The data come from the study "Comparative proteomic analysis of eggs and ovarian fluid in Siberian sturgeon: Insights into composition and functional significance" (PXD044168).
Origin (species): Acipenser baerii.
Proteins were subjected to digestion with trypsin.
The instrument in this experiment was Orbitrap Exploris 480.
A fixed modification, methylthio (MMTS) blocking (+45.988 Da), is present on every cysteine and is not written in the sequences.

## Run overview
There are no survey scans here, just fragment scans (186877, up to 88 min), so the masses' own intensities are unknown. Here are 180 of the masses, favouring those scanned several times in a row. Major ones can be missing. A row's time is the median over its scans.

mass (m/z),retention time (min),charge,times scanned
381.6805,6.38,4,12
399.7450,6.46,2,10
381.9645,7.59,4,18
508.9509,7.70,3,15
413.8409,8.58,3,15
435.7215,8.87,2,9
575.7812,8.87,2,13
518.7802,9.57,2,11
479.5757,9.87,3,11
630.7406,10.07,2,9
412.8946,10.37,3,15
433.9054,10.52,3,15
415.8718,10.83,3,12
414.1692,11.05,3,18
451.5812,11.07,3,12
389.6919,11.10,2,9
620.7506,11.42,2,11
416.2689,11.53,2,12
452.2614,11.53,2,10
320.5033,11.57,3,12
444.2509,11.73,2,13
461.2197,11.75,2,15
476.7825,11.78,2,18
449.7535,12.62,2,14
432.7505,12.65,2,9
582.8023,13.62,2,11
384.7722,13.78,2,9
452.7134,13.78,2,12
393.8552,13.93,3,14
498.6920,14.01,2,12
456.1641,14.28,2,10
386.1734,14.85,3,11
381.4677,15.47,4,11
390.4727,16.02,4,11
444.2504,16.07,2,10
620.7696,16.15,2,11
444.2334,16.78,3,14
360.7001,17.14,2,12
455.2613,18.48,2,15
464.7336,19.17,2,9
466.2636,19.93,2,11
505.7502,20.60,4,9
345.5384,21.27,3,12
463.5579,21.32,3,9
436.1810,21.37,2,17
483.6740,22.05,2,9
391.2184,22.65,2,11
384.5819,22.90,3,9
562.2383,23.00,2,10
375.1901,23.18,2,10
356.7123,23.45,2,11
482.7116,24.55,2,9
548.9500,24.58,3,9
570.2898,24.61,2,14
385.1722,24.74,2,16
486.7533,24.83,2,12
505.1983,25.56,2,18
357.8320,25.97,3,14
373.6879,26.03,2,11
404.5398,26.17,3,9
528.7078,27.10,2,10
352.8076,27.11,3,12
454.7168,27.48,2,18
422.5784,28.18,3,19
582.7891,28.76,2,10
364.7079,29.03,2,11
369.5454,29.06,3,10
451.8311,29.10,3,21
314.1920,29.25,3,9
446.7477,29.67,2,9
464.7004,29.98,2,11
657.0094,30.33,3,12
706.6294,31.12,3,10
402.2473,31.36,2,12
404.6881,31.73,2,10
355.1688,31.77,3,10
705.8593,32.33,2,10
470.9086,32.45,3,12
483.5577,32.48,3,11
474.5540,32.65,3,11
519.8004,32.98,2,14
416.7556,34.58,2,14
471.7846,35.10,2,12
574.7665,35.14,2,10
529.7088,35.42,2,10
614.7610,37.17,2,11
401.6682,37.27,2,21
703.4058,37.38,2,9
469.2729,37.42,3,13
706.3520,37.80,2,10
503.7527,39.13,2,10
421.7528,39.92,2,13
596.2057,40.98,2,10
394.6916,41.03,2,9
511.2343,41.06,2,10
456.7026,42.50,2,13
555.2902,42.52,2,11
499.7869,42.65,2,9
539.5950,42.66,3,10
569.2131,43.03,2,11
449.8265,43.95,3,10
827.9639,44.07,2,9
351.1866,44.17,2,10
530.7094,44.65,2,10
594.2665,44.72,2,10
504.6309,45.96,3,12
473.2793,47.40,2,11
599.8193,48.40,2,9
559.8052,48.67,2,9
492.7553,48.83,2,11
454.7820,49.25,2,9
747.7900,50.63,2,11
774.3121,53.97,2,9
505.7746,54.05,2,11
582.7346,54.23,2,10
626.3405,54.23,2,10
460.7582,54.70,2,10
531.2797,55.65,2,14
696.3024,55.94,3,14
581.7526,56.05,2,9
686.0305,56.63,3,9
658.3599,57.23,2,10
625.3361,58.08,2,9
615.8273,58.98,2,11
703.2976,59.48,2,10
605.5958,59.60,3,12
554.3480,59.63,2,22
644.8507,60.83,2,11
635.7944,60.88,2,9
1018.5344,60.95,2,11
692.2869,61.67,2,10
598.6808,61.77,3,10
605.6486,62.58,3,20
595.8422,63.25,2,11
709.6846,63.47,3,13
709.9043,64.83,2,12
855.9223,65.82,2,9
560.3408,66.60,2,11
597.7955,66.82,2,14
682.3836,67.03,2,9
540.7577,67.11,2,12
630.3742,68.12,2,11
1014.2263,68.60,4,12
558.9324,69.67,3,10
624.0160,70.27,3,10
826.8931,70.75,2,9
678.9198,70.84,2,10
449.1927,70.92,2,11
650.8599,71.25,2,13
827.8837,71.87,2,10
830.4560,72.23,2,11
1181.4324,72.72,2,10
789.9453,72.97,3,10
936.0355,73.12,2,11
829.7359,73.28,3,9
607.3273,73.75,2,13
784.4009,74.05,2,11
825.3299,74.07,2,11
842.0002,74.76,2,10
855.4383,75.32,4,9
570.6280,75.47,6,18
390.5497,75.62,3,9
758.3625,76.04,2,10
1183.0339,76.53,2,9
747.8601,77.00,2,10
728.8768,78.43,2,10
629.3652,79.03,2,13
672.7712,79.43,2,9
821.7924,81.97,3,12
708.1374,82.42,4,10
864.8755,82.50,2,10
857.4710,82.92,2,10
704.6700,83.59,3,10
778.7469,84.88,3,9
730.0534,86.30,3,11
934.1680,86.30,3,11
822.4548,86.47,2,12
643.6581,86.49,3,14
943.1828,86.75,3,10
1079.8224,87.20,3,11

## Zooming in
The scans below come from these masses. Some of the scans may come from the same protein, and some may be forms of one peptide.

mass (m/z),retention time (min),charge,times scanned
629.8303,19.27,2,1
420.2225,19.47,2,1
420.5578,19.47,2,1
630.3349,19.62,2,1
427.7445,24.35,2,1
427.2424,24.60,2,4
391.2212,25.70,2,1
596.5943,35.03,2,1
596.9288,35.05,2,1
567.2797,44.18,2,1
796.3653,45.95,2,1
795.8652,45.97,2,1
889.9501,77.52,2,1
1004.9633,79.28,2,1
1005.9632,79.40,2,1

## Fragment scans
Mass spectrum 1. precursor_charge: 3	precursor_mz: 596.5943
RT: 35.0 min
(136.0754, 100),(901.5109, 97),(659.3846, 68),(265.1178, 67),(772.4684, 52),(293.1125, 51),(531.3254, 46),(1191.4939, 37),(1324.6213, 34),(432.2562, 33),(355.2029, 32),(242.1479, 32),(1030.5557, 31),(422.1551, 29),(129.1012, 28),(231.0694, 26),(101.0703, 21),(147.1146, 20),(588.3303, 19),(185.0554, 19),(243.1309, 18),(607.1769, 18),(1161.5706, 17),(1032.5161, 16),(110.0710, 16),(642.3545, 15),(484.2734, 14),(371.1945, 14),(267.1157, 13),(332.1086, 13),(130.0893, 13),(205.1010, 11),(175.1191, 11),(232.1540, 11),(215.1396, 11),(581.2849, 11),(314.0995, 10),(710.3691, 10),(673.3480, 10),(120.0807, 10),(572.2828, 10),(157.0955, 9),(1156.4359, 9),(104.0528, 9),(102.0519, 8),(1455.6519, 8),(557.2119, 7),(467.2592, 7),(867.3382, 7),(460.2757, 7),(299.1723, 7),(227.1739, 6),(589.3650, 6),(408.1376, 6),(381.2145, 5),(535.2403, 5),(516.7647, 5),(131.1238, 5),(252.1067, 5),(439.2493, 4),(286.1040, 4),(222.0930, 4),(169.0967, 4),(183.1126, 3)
Ranking:
- DDTMYEDDDVKEALK with an M+1 precursor (confidence 90%)
Source protein: Cytochrome b-c1 complex subunit 7 (EOD39_1707, A0A444U963, Acipenser ruthenus)
Assignments: 104.0528 is Imm-M, 129.1012 is y1-H2O, 136.0754 is Imm-Y, 147.1146 is y1, 314.0995 is b3-H2O, 332.1086 is b3, 408.1376 is internal-YED, 460.2757 is y4, 516.7647 is y9²⁺, 572.2828 is y10-H2O²⁺, 581.2849 is y10²⁺, 1032.5161 is y9, 1161.5706 is y10, 1324.6213 is y11, 1455.6519 is y12

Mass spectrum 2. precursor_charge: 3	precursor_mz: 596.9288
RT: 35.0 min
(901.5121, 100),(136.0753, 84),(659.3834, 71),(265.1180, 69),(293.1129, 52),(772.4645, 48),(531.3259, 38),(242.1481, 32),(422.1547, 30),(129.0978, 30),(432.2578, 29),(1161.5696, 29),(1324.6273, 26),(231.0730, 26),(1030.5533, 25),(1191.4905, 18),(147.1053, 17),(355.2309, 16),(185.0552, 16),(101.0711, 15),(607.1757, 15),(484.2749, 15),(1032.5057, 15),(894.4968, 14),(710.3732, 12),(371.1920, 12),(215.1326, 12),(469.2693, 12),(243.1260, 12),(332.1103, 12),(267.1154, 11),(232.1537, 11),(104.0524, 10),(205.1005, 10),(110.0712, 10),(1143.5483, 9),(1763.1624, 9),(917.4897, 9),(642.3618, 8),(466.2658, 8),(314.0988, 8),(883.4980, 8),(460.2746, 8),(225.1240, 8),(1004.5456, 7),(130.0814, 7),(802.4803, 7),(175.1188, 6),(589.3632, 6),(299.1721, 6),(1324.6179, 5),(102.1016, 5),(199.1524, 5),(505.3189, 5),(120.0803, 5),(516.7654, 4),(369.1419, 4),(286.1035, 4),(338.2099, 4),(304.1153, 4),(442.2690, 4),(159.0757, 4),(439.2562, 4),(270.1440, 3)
Ranking:
- DDTMYEDDDVKEALK with an M+2 precursor (confidence 95%)
Source protein: Cytochrome b-c1 complex subunit 7 (EOD39_1707, A0A444U963, Acipenser ruthenus)
Assignments: 104.0524 is Imm-M, 136.0753 is Imm-Y, 304.1153 is a3, 314.0988 is b3-H2O, 332.1103 is b3, 442.2690 is y4-H2O, 460.2746 is y4, 516.7654 is y9²⁺, 802.4803 is y7, 917.4897 is y8, 1032.5057 is y9, 1143.5483 is y10-H2O, 1161.5696 is y10, 1324.6273 is y11

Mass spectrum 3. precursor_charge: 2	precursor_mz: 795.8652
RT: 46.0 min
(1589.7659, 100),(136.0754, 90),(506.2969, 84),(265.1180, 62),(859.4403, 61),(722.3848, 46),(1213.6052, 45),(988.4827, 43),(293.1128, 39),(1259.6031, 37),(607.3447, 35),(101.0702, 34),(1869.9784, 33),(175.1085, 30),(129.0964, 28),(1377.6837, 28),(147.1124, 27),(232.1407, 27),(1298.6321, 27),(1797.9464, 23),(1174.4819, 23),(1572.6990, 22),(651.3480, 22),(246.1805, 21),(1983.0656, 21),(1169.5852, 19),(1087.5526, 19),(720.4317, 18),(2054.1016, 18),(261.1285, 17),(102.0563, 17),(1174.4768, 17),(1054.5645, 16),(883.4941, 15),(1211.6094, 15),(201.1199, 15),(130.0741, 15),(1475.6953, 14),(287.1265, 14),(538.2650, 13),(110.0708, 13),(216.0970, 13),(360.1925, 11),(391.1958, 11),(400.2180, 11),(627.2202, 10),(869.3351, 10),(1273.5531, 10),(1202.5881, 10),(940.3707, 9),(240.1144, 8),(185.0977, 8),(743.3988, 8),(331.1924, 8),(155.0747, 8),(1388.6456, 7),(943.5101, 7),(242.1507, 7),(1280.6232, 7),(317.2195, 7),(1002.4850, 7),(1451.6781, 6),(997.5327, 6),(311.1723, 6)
Ranking:
- YEEDGNYLTPYVK (confidence 90%)
Source protein: Cytochrome b-c1 complex subunit 7 (EOD39_1707, A0A444U963, Acipenser ruthenus)
Assignments: 102.0563 is Imm-E, 136.0754 is Imm-Y, 147.1124 is y1, 246.1805 is y2, 265.1180 is a2, 293.1128 is b2, 360.1925 is internal-PYV, 391.1958 is internal-NYL, 506.2969 is y4, 607.3447 is y5, 720.4317 is y6, 883.4941 is y7, 997.5327 is y8, 1054.5645 is y9, 1169.5852 is y10, 1280.6232 is y11-H2O, 1298.6321 is y11

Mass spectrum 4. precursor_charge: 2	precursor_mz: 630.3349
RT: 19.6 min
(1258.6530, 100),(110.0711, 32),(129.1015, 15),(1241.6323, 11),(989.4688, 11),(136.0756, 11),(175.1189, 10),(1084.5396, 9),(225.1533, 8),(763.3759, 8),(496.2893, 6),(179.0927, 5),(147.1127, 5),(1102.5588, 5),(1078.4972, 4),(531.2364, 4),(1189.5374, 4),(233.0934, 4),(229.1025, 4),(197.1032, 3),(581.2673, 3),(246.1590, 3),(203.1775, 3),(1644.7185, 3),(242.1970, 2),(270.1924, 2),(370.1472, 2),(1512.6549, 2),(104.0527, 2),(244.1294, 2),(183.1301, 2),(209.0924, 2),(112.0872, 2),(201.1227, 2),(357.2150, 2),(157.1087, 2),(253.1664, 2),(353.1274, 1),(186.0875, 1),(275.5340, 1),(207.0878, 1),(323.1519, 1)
Ranking:
- RLPEPVYNDR with an M+1 precursor (confidence 70%)
- anything else (confidence 30%)
Source protein: Cytochrome b-c1 complex subunit 7 (EOD39_1707, A0A444U963, Acipenser ruthenus), if the peptide is right
Assignments: 112.0872 is Imm-R-NH3, 136.0756 is Imm-Y, 157.1087 is y1-H2O, 175.1189 is y1, 242.1970 is a2, 253.1664 is b2-NH3, 270.1924 is b2, 496.2893 is b4, 763.3759 is y6, 989.4688 is y8, 1084.5396 is b9, 1102.5588 is y9, 1258.6530 is parent

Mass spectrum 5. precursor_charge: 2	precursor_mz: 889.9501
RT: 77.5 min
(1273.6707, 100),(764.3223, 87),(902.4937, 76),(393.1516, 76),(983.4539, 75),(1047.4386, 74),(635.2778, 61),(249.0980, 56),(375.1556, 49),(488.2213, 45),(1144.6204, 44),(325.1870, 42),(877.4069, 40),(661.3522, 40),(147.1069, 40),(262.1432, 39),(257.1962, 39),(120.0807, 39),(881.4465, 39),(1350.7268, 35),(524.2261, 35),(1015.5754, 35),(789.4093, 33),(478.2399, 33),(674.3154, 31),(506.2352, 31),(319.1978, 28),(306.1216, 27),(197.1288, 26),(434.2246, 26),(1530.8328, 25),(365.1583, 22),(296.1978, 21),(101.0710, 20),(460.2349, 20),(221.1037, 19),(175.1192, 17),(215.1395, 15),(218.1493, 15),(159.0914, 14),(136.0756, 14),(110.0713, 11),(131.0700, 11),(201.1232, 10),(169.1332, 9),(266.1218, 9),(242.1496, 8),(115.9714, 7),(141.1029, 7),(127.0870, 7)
Ranking:
- [-17.0265]-QHGSIEEILQNIDTAK (confidence 99%)
Source protein: Flap endonuclease 1 (fen1, A0AAD8CM55, Acipenser oxyrinchus)
Assignments: 101.0710 is Imm-Q, 110.0713 is Imm-H, 201.1232 is y2-NH3, 218.1493 is y2, 221.1037 is a2, 242.1496 is internal-LQ, 249.0980 is b2, 306.1216 is b3, 319.1978 is y3, 365.1583 is a4, 393.1516 is b4, 434.2246 is y4, 478.2399 is a5, 488.2213 is b5-H2O, 506.2352 is b5, 635.2778 is b6, 661.3522 is y6, 764.3223 is b7, 789.4093 is y7, 877.4069 is b8, 902.4937 is y8, 1015.5754 is y9, 1144.6204 is y10, 1273.6707 is y11

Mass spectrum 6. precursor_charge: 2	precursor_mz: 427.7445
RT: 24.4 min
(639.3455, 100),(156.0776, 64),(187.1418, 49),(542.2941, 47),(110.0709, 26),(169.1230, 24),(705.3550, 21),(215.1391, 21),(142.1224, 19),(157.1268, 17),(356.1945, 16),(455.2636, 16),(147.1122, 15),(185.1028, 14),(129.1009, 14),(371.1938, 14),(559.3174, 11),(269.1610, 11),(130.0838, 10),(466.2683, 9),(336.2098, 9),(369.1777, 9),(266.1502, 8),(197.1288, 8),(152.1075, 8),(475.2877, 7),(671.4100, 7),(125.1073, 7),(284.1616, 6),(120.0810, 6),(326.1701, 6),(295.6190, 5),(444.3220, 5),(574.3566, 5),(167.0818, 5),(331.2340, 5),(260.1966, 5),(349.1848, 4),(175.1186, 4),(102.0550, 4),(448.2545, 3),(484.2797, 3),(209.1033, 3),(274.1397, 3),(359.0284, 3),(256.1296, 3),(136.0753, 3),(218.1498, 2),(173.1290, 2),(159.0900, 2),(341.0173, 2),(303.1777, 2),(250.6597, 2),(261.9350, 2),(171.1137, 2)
Ranking:
- TIPFTFK with an M+1 precursor (confidence 80%)
- anything else (confidence 20%)
Source protein: Sodium/hydrogen exchanger (EOD39_7810, A0A662YWW0, Acipenser ruthenus), if the peptide is right
Assignments: 120.0810 is Imm-F, 129.1009 is y1-H2O, 130.0838 is y1-NH3, 147.1122 is y1, 187.1418 is a2, 197.1288 is b2-H2O, 215.1391 is b2, 542.2941 is y4, 639.3455 is y5

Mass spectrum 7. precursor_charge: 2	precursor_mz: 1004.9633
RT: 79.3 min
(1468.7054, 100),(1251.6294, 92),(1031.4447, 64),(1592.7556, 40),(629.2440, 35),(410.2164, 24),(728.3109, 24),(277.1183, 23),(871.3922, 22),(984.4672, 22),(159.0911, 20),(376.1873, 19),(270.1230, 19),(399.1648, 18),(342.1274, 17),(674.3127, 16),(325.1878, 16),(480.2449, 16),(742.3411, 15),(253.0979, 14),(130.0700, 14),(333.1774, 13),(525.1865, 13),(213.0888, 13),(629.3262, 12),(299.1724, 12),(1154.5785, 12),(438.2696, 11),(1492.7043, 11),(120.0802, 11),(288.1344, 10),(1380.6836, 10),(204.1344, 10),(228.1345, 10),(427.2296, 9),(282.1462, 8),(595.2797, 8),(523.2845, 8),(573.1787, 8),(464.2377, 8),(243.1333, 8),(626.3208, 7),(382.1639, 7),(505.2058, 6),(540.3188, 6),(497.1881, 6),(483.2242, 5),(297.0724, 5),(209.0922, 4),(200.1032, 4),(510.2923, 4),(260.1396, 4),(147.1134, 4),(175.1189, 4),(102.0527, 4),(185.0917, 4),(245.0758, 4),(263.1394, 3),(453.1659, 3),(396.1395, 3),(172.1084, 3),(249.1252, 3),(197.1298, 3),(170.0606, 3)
Ranking:
- WTEPDEPGLLEFMSTEK (confidence 99%)
Source protein: Flap endonuclease 1 (fen1, A0AAD8CM55, Acipenser oxyrinchus)
Assignments: 120.0802 is Imm-F, 147.1134 is y1, 159.0911 is Imm-W, 260.1396 is a2, 270.1230 is b2-H2O, 288.1344 is b2, 399.1648 is b3-H2O, 464.2377 is y4, 510.2923 is internal-PGLLE, 595.2797 is y5, 626.3208 is y11²⁺, 742.3411 is y6, 871.3922 is y7, 984.4672 is y8, 1154.5785 is y10, 1251.6294 is y11, 1380.6836 is y12, 1592.7556 is y14

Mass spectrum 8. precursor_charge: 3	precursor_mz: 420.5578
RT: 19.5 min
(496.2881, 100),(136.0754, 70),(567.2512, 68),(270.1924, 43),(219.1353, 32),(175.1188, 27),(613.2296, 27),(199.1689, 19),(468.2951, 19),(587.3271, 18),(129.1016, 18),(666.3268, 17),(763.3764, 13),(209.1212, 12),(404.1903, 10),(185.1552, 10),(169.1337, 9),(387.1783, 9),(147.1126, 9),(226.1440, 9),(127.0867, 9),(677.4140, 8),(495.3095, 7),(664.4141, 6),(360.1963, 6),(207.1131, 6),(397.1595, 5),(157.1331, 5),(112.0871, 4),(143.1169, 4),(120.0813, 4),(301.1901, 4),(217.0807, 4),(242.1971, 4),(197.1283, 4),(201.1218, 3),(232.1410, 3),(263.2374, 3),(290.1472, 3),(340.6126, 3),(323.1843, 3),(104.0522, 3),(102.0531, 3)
Ranking:
- RLPEPVYNDR with an M+1 precursor (confidence 99%)
Source protein: Cytochrome b-c1 complex subunit 7 (EOD39_1707, A0A444U963, Acipenser ruthenus)
Assignments: 112.0871 is Imm-R-NH3, 127.0867 is b2-NH3²⁺, 136.0754 is Imm-Y, 169.1337 is internal-PV-CO, 175.1188 is y1, 197.1283 is internal-PV, 242.1971 is a2, 270.1924 is b2, 290.1472 is y2, 404.1903 is y3, 468.2951 is a4, 496.2881 is b4, 567.2512 is y4, 666.3268 is y5, 763.3764 is y6

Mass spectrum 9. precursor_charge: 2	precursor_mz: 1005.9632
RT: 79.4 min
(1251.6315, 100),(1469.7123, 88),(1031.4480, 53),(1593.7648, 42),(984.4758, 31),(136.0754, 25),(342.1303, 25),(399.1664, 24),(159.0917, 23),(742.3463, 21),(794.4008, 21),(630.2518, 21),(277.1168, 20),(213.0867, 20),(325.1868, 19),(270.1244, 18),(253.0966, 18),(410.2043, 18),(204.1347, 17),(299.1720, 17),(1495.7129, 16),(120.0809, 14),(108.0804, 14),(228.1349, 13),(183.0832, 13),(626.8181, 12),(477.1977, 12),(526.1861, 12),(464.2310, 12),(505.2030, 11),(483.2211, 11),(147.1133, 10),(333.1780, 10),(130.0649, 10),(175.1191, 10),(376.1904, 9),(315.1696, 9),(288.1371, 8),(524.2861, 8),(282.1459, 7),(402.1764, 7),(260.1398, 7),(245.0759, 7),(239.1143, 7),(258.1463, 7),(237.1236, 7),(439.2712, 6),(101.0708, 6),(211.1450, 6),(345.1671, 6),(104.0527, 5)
Ranking:
- WTEPDEPGLLEFMSTEK with an M+2 precursor (confidence 90%)
Source protein: Flap endonuclease 1 (fen1, A0AAD8CM55, Acipenser oxyrinchus)
Assignments: 104.0527 is Imm-M, 120.0809 is Imm-F, 147.1133 is y1, 159.0917 is Imm-W, 258.1463 is y2-H2O, 260.1398 is a2, 270.1244 is b2-H2O, 288.1371 is b2, 342.1303 is internal-EPD, 399.1664 is b3-H2O, 464.2310 is y4, 742.3463 is y6, 984.4758 is y8, 1251.6315 is y11, 1495.7129 is y13

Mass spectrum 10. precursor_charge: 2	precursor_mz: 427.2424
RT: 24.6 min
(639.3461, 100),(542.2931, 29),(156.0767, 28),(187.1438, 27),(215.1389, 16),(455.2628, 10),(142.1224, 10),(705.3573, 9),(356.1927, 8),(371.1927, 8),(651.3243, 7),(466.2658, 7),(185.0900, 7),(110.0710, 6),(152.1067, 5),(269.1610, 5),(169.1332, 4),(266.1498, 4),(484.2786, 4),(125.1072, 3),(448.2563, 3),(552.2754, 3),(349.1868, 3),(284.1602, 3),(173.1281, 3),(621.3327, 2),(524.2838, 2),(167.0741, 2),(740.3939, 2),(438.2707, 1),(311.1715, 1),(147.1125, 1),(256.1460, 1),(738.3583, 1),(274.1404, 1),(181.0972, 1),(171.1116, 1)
Ranking: not identified

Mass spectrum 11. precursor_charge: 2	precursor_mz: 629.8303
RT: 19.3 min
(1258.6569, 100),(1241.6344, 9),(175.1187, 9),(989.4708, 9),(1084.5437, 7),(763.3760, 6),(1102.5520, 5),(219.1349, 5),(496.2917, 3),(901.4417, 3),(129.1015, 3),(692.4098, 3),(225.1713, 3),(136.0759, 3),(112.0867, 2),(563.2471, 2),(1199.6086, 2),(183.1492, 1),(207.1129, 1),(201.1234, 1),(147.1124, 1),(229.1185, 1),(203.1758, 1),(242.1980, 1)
Ranking:
- RLPEPVYNDR (confidence 99%)
Source protein: Cytochrome b-c1 complex subunit 7 (EOD39_1707, A0A444U963, Acipenser ruthenus)
Assignments: 112.0867 is Imm-R-NH3, 136.0759 is Imm-Y, 175.1187 is y1, 242.1980 is a2, 496.2917 is b4, 692.4098 is b6, 763.3760 is y6, 989.4708 is y8, 1084.5437 is b9, 1102.5520 is y9, 1258.6569 is parent

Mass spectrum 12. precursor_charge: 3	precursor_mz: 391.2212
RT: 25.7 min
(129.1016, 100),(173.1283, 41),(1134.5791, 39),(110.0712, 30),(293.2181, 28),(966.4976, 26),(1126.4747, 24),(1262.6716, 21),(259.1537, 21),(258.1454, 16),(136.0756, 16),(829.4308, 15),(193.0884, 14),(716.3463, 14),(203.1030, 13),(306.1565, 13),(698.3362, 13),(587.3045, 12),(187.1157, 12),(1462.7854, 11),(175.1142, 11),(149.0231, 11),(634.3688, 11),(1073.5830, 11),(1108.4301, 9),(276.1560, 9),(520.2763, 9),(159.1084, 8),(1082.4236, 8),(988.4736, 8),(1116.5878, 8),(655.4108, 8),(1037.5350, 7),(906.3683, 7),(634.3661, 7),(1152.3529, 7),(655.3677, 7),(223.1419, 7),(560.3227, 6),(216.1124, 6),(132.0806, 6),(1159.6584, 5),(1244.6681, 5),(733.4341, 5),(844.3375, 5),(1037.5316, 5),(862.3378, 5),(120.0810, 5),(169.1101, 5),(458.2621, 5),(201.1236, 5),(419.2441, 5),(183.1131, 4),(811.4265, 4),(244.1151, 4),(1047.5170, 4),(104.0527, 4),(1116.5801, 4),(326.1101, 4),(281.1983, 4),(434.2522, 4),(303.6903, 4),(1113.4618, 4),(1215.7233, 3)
Ranking:
- HLEGVLMRSK with an M+2 precursor (confidence 35%)
- KPSDRRQQR with an M+1 precursor (confidence 20%)
- anything else (confidence 45%)
Source protein: Acetolactate synthase-like protein (EOD39_20123, A0A444UWC6, Acipenser ruthenus), if the peptide is right
Assignments for the first candidate: 104.0527 is Imm-M, 110.0712 is Imm-H, 129.1016 is y1-H2O, 187.1157 is y3-NH3²⁺, 634.3688 is y5, 733.4341 is y6

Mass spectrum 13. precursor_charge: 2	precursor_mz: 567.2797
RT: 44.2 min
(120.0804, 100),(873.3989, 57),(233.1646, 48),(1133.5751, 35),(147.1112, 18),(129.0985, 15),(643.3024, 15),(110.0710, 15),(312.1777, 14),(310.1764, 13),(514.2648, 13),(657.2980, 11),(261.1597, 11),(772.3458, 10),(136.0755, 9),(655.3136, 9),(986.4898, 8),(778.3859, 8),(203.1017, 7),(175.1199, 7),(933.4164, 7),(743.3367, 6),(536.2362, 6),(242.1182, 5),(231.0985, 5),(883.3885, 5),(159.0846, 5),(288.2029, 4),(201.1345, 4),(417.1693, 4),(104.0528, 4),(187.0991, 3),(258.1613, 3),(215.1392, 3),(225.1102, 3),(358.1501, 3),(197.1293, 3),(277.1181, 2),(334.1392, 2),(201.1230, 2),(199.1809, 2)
Ranking:
- FLTEEGFYK (confidence 99%)
Source protein: Acetolactate synthase-like protein (EOD39_20123, A0A444UWC6, Acipenser ruthenus)
Assignments: 120.0804 is Imm-F, 136.0755 is Imm-Y, 147.1112 is y1, 197.1293 is internal-LT-H2O, 203.1017 is internal-TE-CO, 215.1392 is internal-LT, 231.0985 is internal-TE, 233.1646 is a2, 261.1597 is b2, 310.1764 is y2, 334.1392 is internal-EGF, 514.2648 is y4, 643.3024 is y5, 772.3458 is y6, 873.3989 is y7, 986.4898 is y8

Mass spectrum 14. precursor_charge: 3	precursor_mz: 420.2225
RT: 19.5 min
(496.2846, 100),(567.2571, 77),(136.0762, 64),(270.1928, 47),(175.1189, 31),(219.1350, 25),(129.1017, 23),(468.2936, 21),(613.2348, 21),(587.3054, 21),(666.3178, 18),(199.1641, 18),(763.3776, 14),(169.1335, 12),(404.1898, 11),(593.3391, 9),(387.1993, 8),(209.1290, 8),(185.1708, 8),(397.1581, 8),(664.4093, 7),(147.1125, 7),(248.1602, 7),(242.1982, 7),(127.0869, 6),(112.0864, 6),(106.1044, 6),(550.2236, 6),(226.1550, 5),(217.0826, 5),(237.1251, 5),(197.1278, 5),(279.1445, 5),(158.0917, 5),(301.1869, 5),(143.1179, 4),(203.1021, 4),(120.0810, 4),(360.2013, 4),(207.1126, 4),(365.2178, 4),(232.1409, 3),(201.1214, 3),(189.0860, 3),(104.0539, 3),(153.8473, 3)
Same neutral mass as scan 11, in a different charge state and at about the same time. Recurring here: scan 11's b4, y1 and y6.
Ranking:
- RLPEPVYNDR (confidence 99%)
Source protein: Cytochrome b-c1 complex subunit 7 (EOD39_1707, A0A444U963, Acipenser ruthenus)
Assignments: 112.0864 is Imm-R-NH3, 127.0869 is b2-NH3²⁺, 136.0762 is Imm-Y, 158.0917 is y1-NH3, 169.1335 is internal-PV-CO, 175.1189 is y1, 197.1278 is internal-PV, 242.1982 is a2, 270.1928 is b2, 404.1898 is y3, 468.2936 is a4, 496.2846 is b4, 550.2236 is y4-NH3, 567.2571 is y4, 593.3391 is b5, 666.3178 is y5, 763.3776 is y6

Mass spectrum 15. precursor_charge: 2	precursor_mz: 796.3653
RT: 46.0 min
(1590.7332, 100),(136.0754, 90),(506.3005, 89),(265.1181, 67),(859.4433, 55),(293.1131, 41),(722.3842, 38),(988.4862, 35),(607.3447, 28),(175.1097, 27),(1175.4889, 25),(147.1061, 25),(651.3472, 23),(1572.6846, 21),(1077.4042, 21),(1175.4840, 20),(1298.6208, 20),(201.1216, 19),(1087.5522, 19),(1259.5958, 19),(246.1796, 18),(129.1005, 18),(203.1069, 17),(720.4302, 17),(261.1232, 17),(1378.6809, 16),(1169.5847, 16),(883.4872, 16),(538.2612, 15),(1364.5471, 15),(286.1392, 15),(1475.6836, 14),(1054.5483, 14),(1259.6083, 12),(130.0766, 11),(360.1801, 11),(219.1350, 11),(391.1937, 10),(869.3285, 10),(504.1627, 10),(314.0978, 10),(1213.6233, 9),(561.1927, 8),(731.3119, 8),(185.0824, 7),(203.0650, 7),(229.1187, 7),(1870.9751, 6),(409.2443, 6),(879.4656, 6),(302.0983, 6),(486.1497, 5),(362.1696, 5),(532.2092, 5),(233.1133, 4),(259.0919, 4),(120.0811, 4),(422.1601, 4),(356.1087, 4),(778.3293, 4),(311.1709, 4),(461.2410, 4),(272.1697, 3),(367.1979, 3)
Ranking:
- YEEDGNYLTPYVK with an M+1 precursor (confidence 90%)
Source protein: Cytochrome b-c1 complex subunit 7 (EOD39_1707, A0A444U963, Acipenser ruthenus)
Assignments: 129.1005 is y1-H2O, 136.0754 is Imm-Y, 246.1796 is y2, 265.1181 is a2, 293.1131 is b2, 302.0983 is internal-EDG, 362.1696 is internal-TPY, 409.2443 is y3, 422.1601 is b3, 461.2410 is internal-TPYV, 506.3005 is y4, 607.3447 is y5, 720.4302 is y6, 883.4872 is y7, 1054.5483 is y9, 1169.5847 is y10, 1298.6208 is y11, 1590.7332 is parent

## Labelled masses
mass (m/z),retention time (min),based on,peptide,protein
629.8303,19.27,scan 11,RLPEPVYNDR,Cytochrome b-c1 complex subunit 7 (A0A444U963)
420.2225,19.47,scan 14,RLPEPVYNDR,Cytochrome b-c1 complex subunit 7 (A0A444U963)
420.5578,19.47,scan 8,RLPEPVYNDR with an M+1 precursor,Cytochrome b-c1 complex subunit 7 (A0A444U963)
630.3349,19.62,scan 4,RLPEPVYNDR with an M+1 precursor (uncertain),"Cytochrome b-c1 complex subunit 7 (A0A444U963), if the peptide is right"
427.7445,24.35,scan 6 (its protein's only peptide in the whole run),TIPFTFK with an M+1 precursor (uncertain),"Sodium/hydrogen exchanger (A0A662YWW0), if the peptide is right (rests on one peptide)"
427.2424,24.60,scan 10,not assigned,-
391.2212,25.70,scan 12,HLEGVLMRSK with an M+2 precursor (only a guess),"Acetolactate synthase-like protein (A0A444UWC6), if the peptide is right"
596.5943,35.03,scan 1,DDTMYEDDDVKEALK with an M+1 precursor,Cytochrome b-c1 complex subunit 7 (A0A444U963)
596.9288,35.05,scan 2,DDTMYEDDDVKEALK with an M+2 precursor,Cytochrome b-c1 complex subunit 7 (A0A444U963)
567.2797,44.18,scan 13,FLTEEGFYK,Acetolactate synthase-like protein (A0A444UWC6)
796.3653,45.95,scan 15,YEEDGNYLTPYVK with an M+1 precursor,Cytochrome b-c1 complex subunit 7 (A0A444U963)
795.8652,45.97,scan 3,YEEDGNYLTPYVK,Cytochrome b-c1 complex subunit 7 (A0A444U963)
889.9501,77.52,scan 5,[-17.0265]-QHGSIEEILQNIDTAK,fen1
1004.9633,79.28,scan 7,WTEPDEPGLLEFMSTEK,fen1
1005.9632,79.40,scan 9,WTEPDEPGLLEFMSTEK with an M+2 precursor,fen1

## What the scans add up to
- Scans 1, 2, 3, 8, 11, 14 and 15: 3 peptides of Cytochrome b-c1 complex subunit 7 (EOD39_1707, A0A444U963, Acipenser ruthenus). These scans cover residues 315-339 and 364-376 of its 391 residues. Scan 4 may belong here too.
- Scans 5, 7 and 9: 2 peptides of Flap endonuclease 1 (fen1, A0AAD8CM55, Acipenser oxyrinchus). These scans cover residues 105-120 and 151-167 of its 234 residues.